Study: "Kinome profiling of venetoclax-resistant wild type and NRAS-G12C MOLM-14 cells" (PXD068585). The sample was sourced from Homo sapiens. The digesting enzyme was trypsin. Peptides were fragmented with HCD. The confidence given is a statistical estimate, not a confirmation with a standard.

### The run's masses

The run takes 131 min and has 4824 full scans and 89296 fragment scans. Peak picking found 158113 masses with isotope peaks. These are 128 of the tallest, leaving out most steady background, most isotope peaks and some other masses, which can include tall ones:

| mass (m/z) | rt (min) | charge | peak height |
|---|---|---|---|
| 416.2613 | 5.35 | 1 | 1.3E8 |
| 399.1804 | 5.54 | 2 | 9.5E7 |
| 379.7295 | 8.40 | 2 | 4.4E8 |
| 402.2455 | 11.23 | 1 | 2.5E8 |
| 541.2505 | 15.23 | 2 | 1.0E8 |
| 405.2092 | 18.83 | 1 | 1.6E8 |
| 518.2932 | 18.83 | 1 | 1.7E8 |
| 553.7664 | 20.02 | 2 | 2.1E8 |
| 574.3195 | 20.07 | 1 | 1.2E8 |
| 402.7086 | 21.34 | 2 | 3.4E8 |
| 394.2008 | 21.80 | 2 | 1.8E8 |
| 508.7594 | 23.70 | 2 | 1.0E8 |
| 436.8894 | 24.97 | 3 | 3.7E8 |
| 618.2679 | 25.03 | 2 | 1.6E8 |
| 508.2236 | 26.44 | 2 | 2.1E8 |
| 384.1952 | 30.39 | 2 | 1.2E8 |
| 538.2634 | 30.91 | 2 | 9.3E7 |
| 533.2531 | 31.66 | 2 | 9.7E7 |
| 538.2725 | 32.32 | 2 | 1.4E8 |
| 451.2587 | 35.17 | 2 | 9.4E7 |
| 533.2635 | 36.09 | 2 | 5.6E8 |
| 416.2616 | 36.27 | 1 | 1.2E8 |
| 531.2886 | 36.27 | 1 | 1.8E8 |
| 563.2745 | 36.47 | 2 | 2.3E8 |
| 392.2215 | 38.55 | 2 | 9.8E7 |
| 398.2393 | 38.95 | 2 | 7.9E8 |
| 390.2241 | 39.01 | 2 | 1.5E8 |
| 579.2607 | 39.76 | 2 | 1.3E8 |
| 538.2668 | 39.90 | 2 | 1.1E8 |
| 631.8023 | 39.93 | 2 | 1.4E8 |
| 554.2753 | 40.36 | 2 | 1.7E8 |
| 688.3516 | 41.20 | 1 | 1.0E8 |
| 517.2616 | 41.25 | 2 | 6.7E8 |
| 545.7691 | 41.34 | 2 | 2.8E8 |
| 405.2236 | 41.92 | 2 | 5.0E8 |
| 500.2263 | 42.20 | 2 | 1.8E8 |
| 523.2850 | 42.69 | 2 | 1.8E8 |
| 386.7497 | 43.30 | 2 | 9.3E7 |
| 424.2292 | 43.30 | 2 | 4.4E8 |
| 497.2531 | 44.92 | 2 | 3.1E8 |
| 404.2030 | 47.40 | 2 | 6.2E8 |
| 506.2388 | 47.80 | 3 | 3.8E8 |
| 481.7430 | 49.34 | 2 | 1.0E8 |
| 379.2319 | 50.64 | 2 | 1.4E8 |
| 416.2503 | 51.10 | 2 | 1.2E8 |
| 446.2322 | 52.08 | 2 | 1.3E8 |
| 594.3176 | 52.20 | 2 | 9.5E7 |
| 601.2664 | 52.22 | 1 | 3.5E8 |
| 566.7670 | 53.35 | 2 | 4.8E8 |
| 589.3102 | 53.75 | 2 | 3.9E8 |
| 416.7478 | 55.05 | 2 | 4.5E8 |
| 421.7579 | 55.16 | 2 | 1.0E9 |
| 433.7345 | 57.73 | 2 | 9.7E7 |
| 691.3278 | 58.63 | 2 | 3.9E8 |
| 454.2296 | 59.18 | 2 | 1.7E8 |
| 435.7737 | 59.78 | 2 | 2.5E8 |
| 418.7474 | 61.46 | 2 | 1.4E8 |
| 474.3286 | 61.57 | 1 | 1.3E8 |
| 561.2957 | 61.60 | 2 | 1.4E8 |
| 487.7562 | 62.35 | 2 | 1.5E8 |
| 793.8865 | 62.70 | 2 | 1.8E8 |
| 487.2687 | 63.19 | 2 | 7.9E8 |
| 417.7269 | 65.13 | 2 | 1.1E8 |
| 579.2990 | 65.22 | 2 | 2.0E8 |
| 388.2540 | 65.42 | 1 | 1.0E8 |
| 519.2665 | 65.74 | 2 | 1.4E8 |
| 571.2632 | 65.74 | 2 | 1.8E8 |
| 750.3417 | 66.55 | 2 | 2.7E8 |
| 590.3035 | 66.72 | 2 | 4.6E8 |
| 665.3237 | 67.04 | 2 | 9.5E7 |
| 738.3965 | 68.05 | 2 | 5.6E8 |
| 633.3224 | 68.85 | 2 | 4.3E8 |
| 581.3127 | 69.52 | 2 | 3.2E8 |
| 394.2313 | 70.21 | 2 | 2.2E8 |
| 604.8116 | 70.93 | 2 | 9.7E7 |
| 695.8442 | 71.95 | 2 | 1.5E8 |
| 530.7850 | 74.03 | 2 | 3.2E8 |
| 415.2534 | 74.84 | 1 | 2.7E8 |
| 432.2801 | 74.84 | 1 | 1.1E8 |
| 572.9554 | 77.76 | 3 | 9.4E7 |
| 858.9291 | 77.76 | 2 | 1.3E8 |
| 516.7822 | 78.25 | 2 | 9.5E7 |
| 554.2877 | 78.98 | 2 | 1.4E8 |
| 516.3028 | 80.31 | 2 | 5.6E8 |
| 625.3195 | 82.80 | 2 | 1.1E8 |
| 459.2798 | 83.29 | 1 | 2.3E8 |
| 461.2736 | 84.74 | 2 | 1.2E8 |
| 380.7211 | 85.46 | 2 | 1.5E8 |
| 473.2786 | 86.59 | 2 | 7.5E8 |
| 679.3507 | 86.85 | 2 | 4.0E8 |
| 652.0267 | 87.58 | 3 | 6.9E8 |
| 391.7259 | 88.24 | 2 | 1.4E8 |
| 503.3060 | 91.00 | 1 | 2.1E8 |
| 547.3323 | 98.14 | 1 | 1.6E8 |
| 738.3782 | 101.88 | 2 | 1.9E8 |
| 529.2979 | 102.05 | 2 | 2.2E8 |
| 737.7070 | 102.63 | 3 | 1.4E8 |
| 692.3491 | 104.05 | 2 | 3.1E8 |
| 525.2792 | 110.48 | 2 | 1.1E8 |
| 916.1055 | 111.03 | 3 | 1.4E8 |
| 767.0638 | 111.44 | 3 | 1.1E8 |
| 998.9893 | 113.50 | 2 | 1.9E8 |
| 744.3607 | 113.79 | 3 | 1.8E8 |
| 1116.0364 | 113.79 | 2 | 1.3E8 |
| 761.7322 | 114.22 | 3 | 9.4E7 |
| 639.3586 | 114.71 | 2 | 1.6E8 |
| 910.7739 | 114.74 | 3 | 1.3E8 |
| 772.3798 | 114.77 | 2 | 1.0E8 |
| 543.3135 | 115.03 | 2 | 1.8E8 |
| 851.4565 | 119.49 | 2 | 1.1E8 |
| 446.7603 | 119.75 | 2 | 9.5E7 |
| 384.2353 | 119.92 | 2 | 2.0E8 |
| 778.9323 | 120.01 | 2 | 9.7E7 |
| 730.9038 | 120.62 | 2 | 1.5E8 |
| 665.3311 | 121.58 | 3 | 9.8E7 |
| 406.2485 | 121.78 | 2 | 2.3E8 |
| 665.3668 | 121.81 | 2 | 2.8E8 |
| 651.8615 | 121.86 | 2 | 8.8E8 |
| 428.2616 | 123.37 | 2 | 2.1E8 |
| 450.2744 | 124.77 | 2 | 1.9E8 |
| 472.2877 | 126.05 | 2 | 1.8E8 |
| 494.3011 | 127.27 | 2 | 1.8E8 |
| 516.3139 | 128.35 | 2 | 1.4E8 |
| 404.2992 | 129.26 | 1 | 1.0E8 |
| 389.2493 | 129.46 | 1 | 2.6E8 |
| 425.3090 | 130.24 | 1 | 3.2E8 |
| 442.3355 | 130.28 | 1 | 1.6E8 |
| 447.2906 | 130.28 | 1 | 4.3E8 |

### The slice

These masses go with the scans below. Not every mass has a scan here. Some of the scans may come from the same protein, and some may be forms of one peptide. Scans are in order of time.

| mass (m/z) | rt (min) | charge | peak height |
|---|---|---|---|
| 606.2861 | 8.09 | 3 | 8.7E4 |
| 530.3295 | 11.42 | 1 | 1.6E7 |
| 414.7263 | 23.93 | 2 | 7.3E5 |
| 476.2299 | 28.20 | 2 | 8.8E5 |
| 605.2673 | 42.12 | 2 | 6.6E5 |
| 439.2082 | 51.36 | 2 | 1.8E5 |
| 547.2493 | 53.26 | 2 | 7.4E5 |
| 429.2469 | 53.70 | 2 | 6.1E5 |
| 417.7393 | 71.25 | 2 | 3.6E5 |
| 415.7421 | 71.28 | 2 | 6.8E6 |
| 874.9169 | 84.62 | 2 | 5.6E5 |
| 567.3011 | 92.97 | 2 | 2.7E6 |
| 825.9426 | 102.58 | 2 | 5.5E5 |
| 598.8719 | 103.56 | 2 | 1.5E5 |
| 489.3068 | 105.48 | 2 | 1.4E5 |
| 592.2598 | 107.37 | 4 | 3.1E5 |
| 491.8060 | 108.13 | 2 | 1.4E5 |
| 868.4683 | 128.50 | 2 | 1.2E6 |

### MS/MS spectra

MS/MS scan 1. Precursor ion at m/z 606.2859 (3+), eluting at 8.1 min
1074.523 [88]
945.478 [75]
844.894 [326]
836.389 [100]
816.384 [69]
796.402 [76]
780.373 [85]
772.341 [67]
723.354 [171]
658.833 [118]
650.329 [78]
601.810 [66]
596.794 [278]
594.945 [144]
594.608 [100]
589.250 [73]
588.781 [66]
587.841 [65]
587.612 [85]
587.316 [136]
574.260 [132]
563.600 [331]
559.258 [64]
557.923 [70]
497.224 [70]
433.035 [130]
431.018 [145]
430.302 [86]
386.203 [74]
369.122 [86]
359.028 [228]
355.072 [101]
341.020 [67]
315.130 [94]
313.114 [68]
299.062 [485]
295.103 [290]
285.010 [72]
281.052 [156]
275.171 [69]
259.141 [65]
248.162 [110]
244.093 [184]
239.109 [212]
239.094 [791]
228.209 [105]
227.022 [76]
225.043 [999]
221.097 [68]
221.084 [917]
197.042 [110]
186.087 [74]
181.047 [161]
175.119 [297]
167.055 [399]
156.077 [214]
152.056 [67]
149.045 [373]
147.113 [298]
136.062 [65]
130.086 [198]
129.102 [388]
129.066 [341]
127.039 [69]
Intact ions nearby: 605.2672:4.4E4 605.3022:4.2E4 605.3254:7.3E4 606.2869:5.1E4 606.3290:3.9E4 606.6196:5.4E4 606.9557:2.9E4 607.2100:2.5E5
Leading candidate: GAGGEENKENERPSAGSK
Confidence: 0.90
Identified fragments:
- y1, 147.113
- y9, 945.478
- y10, 1074.523
- y11++, 601.810
- y12++, 658.833
- y13++, 723.354
- y15++, 816.384
- y16++, 844.894
- y16+++, 563.600
- b2, 129.066
- b3, 186.087
- y1-H2O, 129.102
- y1-NH3, 130.086
- y16-NH3++, 836.389

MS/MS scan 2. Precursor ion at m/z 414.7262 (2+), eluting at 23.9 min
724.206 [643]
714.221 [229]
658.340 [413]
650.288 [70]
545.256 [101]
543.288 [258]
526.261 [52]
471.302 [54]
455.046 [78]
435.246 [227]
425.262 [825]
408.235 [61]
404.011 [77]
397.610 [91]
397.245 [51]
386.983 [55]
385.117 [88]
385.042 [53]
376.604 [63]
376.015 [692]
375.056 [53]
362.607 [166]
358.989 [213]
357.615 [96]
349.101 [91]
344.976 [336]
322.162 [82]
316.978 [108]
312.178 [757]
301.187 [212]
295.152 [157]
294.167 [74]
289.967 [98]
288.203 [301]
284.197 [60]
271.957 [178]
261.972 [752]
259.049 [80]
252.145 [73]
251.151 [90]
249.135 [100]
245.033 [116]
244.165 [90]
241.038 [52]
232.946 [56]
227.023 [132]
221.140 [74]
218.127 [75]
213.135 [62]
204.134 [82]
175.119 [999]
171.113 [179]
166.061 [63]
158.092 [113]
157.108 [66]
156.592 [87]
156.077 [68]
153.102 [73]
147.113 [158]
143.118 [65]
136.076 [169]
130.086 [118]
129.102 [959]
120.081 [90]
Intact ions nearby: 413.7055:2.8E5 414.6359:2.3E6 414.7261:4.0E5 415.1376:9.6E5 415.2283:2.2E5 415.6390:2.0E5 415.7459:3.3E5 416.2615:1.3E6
Leading candidate: [Acetyl]-KLEDGPK
Confidence: 0.40
Identified fragments:
- y1, 147.113
- y2, 244.165
- y3, 301.187
- y5, 545.256
- y6, 658.340
- b1, 171.113
- b2, 284.197
- y1-H2O, 129.102
- y1-NH3, 130.086
- a1, 143.118

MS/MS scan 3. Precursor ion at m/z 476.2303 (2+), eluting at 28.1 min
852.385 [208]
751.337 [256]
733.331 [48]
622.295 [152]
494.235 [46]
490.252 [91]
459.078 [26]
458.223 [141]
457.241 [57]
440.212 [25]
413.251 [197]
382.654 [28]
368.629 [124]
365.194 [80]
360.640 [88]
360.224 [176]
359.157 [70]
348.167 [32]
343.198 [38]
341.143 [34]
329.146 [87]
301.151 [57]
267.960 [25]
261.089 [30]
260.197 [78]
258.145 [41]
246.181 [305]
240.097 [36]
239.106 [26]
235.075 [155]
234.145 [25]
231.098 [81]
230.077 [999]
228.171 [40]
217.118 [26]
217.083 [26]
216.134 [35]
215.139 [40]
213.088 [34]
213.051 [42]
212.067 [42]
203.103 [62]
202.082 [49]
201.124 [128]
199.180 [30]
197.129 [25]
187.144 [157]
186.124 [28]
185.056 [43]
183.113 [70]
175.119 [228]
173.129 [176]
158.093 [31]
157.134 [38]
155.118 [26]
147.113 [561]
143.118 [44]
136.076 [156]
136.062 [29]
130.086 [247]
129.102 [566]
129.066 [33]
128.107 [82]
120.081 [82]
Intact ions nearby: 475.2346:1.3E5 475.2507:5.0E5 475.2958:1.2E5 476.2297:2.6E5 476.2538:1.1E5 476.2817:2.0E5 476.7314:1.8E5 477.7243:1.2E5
Leading candidate: VTEQEW[Trp->Kynurenin]R
Confidence: 0.90
Identified fragments:
- y1, 175.119
- y2, 365.194
- y3, 494.235
- y4, 622.295
- y5, 751.337
- y6, 852.385
- b2, 201.124
- b4, 458.223
- y1-NH3, 158.093
- y2-NH3, 348.167
- y5-H2O, 733.331
- b2-H2O, 183.113
- b4-H2O, 440.212
- a2, 173.129
- internal TEQ-H2O, 341.143
- internal TEQ, 359.157

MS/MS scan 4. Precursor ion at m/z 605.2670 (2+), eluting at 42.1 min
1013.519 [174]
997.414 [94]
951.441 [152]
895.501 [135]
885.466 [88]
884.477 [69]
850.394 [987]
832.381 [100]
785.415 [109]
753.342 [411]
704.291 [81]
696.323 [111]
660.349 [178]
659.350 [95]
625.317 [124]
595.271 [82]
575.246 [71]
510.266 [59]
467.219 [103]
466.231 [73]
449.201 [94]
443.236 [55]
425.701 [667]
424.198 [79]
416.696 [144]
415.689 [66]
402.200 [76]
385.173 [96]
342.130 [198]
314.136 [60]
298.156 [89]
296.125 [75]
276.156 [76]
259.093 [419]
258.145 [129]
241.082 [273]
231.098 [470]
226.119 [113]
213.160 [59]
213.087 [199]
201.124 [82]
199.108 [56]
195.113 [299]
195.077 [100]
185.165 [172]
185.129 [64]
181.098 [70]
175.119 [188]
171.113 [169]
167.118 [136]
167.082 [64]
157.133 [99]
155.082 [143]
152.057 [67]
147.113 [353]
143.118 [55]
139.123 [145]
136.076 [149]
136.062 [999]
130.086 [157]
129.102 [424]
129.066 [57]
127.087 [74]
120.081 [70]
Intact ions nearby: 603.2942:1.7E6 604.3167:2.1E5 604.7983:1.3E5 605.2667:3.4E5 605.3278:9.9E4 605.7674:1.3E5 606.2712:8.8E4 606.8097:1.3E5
Leading candidate: EETPGTEW[Trp->Kynurenin]EK
Confidence: 0.90
Identified fragments:
- y1, 147.113
- y2, 276.156
- y3, 466.231
- y4, 595.271
- y5, 696.323
- y6, 753.342
- y7, 850.394
- y7++, 425.701
- y8, 951.441
- b2, 259.093
- y1-H2O, 129.102
- y1-NH3, 130.086
- y2-H2O, 258.145
- y3-NH3, 449.201
- y7-H2O, 832.381
- y7-H2O++, 416.696
- y8-H2O++, 467.219
- b2-H2O, 241.082
- b3-H2O, 342.130
- a2, 231.098
- internal PG-CO, 127.087
- internal PG, 155.082
- internal TP-CO, 171.113
- internal TP-H2O, 181.098
- internal TP, 199.108
- internal ETPG, 385.173
- internal PGTEW[Trp->Kynurenin], 575.246
- internal PGTEW[Trp->Kynurenin]E, 704.291

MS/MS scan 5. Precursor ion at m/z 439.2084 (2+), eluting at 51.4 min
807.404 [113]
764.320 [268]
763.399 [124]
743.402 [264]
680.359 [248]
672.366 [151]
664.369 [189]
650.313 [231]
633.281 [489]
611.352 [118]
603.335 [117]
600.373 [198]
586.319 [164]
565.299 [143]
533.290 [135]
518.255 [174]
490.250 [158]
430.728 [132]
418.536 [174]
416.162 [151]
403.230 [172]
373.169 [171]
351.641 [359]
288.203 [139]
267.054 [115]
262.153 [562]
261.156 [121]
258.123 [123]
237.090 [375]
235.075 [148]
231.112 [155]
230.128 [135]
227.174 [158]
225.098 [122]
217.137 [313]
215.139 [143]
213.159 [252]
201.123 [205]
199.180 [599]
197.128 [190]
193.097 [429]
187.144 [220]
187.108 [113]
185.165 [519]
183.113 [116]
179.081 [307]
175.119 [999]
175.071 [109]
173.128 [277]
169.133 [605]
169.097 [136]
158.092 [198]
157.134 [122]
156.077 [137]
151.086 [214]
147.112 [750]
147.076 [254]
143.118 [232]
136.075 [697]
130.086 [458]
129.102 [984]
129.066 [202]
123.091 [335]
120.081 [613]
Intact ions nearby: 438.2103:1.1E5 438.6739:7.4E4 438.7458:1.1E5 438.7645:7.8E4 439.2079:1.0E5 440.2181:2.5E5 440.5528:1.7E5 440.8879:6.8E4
Leading candidate: no confident match

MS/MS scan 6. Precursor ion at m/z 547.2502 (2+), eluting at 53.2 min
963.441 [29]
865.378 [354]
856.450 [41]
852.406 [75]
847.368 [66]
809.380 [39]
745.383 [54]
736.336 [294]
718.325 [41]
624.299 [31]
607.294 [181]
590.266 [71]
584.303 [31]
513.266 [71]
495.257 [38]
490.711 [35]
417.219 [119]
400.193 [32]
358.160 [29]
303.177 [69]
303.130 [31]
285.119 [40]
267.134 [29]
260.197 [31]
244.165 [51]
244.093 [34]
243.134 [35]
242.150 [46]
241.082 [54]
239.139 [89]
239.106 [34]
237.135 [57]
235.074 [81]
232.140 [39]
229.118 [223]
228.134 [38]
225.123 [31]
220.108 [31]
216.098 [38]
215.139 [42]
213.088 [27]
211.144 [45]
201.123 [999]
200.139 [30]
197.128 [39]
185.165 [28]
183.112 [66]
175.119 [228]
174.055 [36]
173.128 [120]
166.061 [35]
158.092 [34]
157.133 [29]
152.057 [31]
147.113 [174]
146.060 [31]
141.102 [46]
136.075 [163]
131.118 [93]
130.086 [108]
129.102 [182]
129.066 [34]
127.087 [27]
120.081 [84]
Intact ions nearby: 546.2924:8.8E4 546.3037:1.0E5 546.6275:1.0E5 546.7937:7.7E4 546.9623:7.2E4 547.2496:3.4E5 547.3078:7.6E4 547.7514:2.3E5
Leading candidate: DLEEW[Trp->Kynurenin]NQR
Confidence: 0.90
Identified fragments:
- y1, 175.119
- y2, 303.177
- y3, 417.219
- y4, 607.294
- y5, 736.336
- y6, 865.378
- b2, 229.118
- b3, 358.160
- y1-NH3, 158.092
- y3-NH3, 400.193
- y4-NH3, 590.266
- y5-H2O, 718.325
- y6-H2O, 847.368
- a2, 201.123
- internal LE-CO, 215.139
- internal LE-H2O, 225.123
- internal LE, 243.134

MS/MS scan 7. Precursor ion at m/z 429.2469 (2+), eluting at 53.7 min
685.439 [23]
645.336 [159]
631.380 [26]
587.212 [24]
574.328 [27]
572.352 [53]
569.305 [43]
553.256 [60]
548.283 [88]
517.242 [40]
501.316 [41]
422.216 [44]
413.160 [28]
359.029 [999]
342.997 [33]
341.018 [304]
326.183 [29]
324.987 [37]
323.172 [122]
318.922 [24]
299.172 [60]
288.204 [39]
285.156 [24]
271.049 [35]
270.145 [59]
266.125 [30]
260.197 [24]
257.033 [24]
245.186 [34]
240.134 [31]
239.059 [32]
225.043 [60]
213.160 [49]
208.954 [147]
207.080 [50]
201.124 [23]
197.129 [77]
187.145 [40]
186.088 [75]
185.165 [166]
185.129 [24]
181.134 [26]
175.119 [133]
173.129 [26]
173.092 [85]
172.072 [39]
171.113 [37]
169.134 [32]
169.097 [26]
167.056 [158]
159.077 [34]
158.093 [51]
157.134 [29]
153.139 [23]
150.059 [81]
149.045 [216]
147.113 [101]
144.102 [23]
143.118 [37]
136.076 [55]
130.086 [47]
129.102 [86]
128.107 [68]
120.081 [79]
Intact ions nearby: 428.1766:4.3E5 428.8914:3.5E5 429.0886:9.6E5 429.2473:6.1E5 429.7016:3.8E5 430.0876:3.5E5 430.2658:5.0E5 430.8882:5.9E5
Leading candidate: VLPPNW[Trp->Kynurenin]K
Confidence: 0.35
Identified fragments:
- y1, 147.113
- y4, 548.283
- y5, 645.336
- y5++, 323.172
- b2, 213.160
- y1-H2O, 129.102
- y1-NH3, 130.086
- a2, 185.165

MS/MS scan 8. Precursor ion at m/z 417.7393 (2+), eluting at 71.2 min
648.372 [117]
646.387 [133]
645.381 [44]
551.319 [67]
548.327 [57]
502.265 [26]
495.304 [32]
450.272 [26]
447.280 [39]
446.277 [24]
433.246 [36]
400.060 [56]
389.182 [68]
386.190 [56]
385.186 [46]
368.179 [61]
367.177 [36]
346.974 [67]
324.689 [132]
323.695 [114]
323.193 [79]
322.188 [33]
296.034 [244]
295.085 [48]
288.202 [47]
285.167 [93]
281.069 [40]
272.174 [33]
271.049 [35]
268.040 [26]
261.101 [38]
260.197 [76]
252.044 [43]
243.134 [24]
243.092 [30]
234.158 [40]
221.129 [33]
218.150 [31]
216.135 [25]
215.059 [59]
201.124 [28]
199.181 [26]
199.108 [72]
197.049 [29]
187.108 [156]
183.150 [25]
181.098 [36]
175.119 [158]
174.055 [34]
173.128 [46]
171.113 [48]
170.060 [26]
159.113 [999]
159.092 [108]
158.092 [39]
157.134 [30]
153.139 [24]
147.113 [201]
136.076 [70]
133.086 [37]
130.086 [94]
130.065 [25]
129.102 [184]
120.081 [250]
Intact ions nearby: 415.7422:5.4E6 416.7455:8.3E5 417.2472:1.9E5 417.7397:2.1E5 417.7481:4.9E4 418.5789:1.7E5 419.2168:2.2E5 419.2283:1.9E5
Leading candidate: SVPTW[Trp->Kynurenin]LK
Confidence: 0.90
Identified fragments:
- y1, 147.113
- y2, 260.197
- y3, 450.272
- y4, 551.319
- y5, 648.372
- y5++, 324.689
- b2, 187.108
- y1-H2O, 129.102
- y1-NH3, 130.086
- y3-NH3, 433.246
- a2, 159.113
- internal PTW[Trp->Kynurenin], 389.182
- internal PTW[Trp->Kynurenin]L, 502.265
- imm. W, 159.092

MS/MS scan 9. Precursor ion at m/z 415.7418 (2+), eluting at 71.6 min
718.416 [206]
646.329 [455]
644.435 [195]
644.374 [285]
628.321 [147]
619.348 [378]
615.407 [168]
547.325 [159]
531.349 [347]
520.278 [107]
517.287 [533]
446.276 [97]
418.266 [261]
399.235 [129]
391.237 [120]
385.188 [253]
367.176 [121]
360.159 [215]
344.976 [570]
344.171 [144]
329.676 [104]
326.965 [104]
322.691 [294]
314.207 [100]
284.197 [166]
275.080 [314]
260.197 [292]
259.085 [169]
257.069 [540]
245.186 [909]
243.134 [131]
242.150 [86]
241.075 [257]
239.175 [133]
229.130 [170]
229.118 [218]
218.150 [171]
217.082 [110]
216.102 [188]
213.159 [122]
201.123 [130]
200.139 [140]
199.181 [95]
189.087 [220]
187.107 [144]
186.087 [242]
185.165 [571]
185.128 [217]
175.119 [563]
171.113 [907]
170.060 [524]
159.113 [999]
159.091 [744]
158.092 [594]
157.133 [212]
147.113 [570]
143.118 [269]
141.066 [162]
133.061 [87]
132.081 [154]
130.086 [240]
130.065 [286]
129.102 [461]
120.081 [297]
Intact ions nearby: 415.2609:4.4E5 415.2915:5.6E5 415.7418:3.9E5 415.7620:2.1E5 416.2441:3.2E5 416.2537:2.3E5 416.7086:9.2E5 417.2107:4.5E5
Compared with scan 8, the neutral mass is about 4.00 Da lighter. The peaks in common include scan 8's b2, y1 and y2. Moved by the same mass, divided by the ion's charge: that scan's y3 to 446.276, y4 to 547.325, y5 to 644.374, y5++ to 322.691.
Leading candidate: SVPTWLK
Confidence: 0.95
Identified fragments:
- y1, 147.113
- y2, 260.197
- y3, 446.276
- y4, 547.325
- y5, 644.374
- y5++, 322.691
- b2, 187.107
- y1-H2O, 129.102
- y1-NH3, 130.086
- a2, 159.113
- internal PTW-H2O, 367.176
- internal PTW, 385.188
- imm. W, 159.091

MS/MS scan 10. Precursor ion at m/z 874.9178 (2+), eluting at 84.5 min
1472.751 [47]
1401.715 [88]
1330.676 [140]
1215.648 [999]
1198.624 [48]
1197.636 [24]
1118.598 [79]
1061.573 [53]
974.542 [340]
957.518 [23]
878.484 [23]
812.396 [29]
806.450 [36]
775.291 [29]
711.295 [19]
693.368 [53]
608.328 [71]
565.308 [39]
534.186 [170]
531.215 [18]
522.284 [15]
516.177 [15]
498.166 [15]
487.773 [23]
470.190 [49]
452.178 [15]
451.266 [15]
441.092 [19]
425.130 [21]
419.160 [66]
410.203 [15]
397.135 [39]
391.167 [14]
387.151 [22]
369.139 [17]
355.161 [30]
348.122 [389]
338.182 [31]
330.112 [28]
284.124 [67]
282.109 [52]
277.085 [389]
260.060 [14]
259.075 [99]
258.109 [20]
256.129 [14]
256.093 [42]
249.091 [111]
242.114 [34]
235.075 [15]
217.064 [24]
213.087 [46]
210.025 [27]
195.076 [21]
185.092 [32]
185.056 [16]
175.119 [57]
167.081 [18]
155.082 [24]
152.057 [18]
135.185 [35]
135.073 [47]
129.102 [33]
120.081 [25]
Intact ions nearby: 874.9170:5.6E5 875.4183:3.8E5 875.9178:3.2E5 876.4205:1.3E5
Leading candidate: no peptide assigned

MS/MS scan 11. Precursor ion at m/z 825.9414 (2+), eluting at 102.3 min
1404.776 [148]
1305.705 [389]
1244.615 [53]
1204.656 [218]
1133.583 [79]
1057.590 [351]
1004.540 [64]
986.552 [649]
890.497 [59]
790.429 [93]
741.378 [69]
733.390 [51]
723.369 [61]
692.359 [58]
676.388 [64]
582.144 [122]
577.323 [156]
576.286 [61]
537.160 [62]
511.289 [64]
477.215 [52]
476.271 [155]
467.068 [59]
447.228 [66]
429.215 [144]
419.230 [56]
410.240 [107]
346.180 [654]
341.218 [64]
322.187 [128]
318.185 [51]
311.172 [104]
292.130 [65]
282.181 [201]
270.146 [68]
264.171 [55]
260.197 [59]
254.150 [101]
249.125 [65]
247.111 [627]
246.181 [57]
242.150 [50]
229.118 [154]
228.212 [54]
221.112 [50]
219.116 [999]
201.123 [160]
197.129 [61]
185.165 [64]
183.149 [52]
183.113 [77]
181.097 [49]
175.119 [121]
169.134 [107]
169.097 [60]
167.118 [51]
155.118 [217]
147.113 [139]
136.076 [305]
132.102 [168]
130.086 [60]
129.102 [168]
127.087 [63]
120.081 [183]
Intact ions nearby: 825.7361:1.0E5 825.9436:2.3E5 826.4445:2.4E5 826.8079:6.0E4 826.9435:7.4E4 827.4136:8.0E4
Leading candidate: M[Oxidation]VVTFAPVNVTTEVK
Confidence: 0.99
Identified fragments:
- y1, 147.113
- y2, 246.181
- y4, 476.271
- y5, 577.323
- y6, 676.388
- y7, 790.429
- y9, 986.552
- y10, 1057.590
- y11, 1204.656
- y12, 1305.705
- y13, 1404.776
- b2, 247.111
- b3, 346.180
- b4, 447.228
- y1-H2O, 129.102
- y1-NH3, 130.086
- b2-CH4SO, 183.113
- b3-CH4SO, 282.181
- b4-H2O, 429.215
- b5-H2O, 576.286
- a2, 219.116
- a3, 318.185
- a4, 419.230
- internal AP, 169.097
- internal PV-CO, 169.134
- internal PV, 197.129
- internal VT, 201.123
- internal EV, 229.118
- internal TF, 249.125
- internal PVN, 311.172
- internal PVNV, 410.240
- internal PVNVT, 511.289
- imm. F, 120.081

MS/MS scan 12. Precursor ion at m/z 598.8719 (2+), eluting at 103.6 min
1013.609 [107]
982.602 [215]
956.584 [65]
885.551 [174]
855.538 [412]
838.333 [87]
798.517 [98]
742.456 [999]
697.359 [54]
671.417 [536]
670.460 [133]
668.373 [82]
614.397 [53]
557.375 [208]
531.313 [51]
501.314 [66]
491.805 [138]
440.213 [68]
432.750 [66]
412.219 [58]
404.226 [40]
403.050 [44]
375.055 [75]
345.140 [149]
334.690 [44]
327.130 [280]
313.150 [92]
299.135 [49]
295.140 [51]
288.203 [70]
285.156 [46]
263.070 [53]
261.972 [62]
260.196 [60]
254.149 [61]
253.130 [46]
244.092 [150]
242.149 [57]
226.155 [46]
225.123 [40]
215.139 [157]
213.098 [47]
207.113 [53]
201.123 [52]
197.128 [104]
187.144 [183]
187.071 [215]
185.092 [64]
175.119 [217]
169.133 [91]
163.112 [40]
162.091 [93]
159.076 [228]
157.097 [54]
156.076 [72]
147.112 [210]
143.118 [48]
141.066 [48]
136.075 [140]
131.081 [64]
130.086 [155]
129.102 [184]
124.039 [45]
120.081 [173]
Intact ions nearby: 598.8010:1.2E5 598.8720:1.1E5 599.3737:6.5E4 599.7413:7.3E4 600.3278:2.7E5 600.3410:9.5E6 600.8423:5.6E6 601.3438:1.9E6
Leading candidate: LTPSQIGVILR
Confidence: 0.99
Identified fragments:
- y1, 175.119
- y2, 288.203
- y5, 557.375
- y6, 670.460
- y7, 798.517
- y8, 885.551
- y9, 982.602
- y9++, 491.805
- b2, 215.139
- b2-H2O, 197.128
- a2, 187.144
- internal PSQ-H2O, 295.140
- internal PSQ, 313.150

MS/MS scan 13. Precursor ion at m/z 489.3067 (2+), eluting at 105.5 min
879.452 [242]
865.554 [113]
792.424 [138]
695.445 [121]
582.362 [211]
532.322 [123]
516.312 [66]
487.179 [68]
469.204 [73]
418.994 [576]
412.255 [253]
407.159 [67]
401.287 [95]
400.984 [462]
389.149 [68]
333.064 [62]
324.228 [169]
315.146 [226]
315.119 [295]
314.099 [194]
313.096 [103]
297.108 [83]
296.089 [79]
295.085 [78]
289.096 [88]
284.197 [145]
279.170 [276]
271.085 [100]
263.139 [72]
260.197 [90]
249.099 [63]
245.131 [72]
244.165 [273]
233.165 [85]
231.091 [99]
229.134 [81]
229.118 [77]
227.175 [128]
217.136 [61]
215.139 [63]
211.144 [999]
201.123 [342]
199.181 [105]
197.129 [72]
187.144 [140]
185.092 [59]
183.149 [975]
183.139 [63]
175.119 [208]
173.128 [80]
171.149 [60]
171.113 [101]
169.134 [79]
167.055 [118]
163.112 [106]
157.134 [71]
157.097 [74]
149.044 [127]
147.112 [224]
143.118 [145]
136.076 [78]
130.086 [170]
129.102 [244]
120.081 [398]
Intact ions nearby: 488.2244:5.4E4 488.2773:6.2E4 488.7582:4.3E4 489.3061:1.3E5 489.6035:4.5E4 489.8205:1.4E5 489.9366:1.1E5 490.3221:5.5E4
Leading candidate: unassigned
Seems to contain ions of: LGLLGLPAPK (2+), giving y1 147.112, b2 171.113, y2 244.165, b3 284.197, y4 412.255, y6 582.362, y7 695.445, y9 865.554

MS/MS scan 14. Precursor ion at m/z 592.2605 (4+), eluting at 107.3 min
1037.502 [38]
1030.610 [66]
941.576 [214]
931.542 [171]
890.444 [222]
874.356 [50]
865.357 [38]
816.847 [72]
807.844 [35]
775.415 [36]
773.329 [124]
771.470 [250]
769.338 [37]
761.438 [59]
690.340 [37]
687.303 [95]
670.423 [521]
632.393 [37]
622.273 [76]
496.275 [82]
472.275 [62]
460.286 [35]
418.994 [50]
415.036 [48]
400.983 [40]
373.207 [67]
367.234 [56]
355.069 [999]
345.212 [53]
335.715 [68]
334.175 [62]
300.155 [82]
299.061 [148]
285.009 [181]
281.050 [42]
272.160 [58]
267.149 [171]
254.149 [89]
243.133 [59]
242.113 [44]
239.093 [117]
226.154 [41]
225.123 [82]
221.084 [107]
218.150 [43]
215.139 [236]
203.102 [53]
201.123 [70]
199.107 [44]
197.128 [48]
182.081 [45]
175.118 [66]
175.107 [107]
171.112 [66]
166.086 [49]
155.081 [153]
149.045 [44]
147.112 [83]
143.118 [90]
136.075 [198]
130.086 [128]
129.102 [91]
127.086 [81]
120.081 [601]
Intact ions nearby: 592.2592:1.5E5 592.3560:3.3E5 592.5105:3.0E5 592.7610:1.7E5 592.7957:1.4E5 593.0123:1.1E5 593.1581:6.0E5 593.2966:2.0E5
Leading candidate: unknown

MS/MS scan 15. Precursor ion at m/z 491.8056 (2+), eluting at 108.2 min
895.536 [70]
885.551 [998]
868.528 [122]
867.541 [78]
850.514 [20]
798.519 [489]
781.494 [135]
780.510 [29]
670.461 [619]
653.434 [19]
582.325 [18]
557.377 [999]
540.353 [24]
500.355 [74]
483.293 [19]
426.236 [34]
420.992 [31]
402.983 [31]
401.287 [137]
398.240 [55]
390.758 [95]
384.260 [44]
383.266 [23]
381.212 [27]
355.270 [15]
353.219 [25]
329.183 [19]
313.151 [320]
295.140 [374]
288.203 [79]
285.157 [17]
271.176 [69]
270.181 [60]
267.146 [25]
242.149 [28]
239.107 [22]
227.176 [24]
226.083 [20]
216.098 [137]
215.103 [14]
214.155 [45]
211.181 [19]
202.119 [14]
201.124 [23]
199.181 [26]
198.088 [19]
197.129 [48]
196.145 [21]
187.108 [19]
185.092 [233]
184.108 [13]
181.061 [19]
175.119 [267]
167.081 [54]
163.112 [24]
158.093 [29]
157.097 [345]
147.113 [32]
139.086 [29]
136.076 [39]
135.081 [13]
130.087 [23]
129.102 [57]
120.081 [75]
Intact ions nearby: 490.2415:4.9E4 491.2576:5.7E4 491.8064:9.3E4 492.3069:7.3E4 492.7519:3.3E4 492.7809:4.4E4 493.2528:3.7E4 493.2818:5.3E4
Against scan 12, the neutral mass is about 214.13 Da lighter. Recurring here: that scan's y1, y2, y5, y6, y7 and y8.
Leading candidate: PSQIGVILR
Confidence: 0.99
Identified fragments:
- y1, 175.119
- y2, 288.203
- y3, 401.287
- y4, 500.355
- y5, 557.377
- y6, 670.461
- y7, 798.519
- y8, 885.551
- b2, 185.092
- b3, 313.151
- b4, 426.236
- b6, 582.325
- y1-NH3, 158.093
- y2-NH3, 271.176
- y3-NH3, 384.260
- y5-NH3, 540.353
- y6-NH3, 653.434
- y7-NH3, 781.494
- y8-H2O, 867.541
- y8-NH3, 868.528
- b2-H2O, 167.081
- b3-H2O, 295.140
- a2, 157.097
- a3, 285.157
- a4, 398.240
- precursor-NH3++, 483.293
- internal SQ-H2O, 198.088
- internal IL-CO, 199.181
- internal QI-CO, 214.155
- internal SQ, 216.098
- internal IL, 227.176
- internal QI, 242.149
- internal IGV, 270.181
- internal SQI, 329.183
- internal IGVI, 383.266

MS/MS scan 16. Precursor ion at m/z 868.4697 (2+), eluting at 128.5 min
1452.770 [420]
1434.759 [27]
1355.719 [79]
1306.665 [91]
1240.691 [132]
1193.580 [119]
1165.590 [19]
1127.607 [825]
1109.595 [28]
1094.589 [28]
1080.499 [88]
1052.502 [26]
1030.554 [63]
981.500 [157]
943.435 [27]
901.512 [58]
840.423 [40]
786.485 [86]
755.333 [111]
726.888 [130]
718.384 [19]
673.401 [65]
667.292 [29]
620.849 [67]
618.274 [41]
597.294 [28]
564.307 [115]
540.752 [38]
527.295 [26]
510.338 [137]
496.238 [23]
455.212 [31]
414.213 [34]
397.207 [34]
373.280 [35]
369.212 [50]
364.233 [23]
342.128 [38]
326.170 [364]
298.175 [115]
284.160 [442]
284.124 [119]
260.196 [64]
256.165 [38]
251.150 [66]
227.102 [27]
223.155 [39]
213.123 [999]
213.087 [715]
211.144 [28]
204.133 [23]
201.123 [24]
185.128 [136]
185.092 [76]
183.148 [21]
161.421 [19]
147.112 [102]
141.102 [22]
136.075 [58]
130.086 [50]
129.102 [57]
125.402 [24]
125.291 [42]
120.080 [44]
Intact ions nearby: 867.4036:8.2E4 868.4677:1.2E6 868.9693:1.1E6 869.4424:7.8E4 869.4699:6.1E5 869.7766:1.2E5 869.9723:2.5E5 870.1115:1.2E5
Leading candidate: [Acetyl]-GLAPDLPEDLYHLIK
Confidence: 0.90
Identified fragments:
- y1, 147.112
- y2, 260.196
- y3, 373.280
- y4, 510.338
- y5, 673.401
- y6, 786.485
- y7, 901.512
- y8, 1030.554
- y9, 1127.607
- y9++, 564.307
- y10, 1240.691
- y10++, 620.849
- y11, 1355.719
- y12, 1452.770
- y12++, 726.888
- b2, 213.123
- b3, 284.160
- b5, 496.238
- y1-H2O, 129.102
- y1-NH3, 130.086
- y9-H2O, 1109.595
- y12-H2O, 1434.759
- a2, 185.128
- a3, 256.165
- internal LP-CO, 183.148
- internal PD-CO, 185.092
- internal LP, 211.144
- internal PD, 213.087
- internal HL-CO, 223.155
- internal PE, 227.102
- internal HL, 251.150
- internal APD, 284.124
- internal PDL, 326.170
- internal PED, 342.128
- internal HLI, 364.233
- internal LAPD, 397.207
- internal LYH, 414.213
- internal DLPE, 455.212
- internal LYHL, 527.295
- internal PEDLY, 618.274
- internal PDLPED, 667.292
- internal PEDLYH, 755.333
- imm. Y, 136.075

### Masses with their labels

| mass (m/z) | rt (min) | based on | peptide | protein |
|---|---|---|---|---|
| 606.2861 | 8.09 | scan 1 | GAGGEENKENERPSAGSK | SRP68 |
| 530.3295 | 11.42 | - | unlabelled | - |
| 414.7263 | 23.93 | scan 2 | [Acetyl]-KLEDGPK (only a guess) | EEF1A1 (or a close relative), if the peptide is right |
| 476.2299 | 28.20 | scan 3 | VTEQEW[Trp->Kynurenin]R | CLTB |
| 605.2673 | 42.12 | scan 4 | EETPGTEW[Trp->Kynurenin]EK | CLTB |
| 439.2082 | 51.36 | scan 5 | unlabelled | - |
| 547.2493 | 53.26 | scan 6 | DLEEW[Trp->Kynurenin]NQR | CLTB |
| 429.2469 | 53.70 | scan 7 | VLPPNW[Trp->Kynurenin]K (only a guess) | RPS13 (or a close relative), if the peptide is right |
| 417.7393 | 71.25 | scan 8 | SVPTW[Trp->Kynurenin]LK | RPS13 |
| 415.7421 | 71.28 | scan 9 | SVPTWLK | RPS13 |
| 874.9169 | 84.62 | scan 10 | unlabelled | - |
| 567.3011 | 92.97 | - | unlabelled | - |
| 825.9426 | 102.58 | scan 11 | M[Oxidation]VVTFAPVNVTTEVK | EEF1A1 (or a close relative) |
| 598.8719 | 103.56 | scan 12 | LTPSQIGVILR | RPS13 |
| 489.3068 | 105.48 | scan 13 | unlabelled | - |
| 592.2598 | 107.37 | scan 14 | unlabelled | - |
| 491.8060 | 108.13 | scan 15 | PSQIGVILR | RPS13 |
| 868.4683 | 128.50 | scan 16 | [Acetyl]-GLAPDLPEDLYHLIK | RPS13 |

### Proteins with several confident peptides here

- Scans 3, 4 and 6: 3 peptides of Clathrin light chain B (CLTB, P09497). These scans cover residues 123-129, 135-142 and 185-194 of its 229 residues.
- Scans 8, 9, 12, 15 and 16: 4 peptides of Small ribosomal subunit protein uS15 (RPS13, P62277). These scans cover residues 21-27, 45-55 and 79-93 of its 151 residues. Scan 7 may belong here too.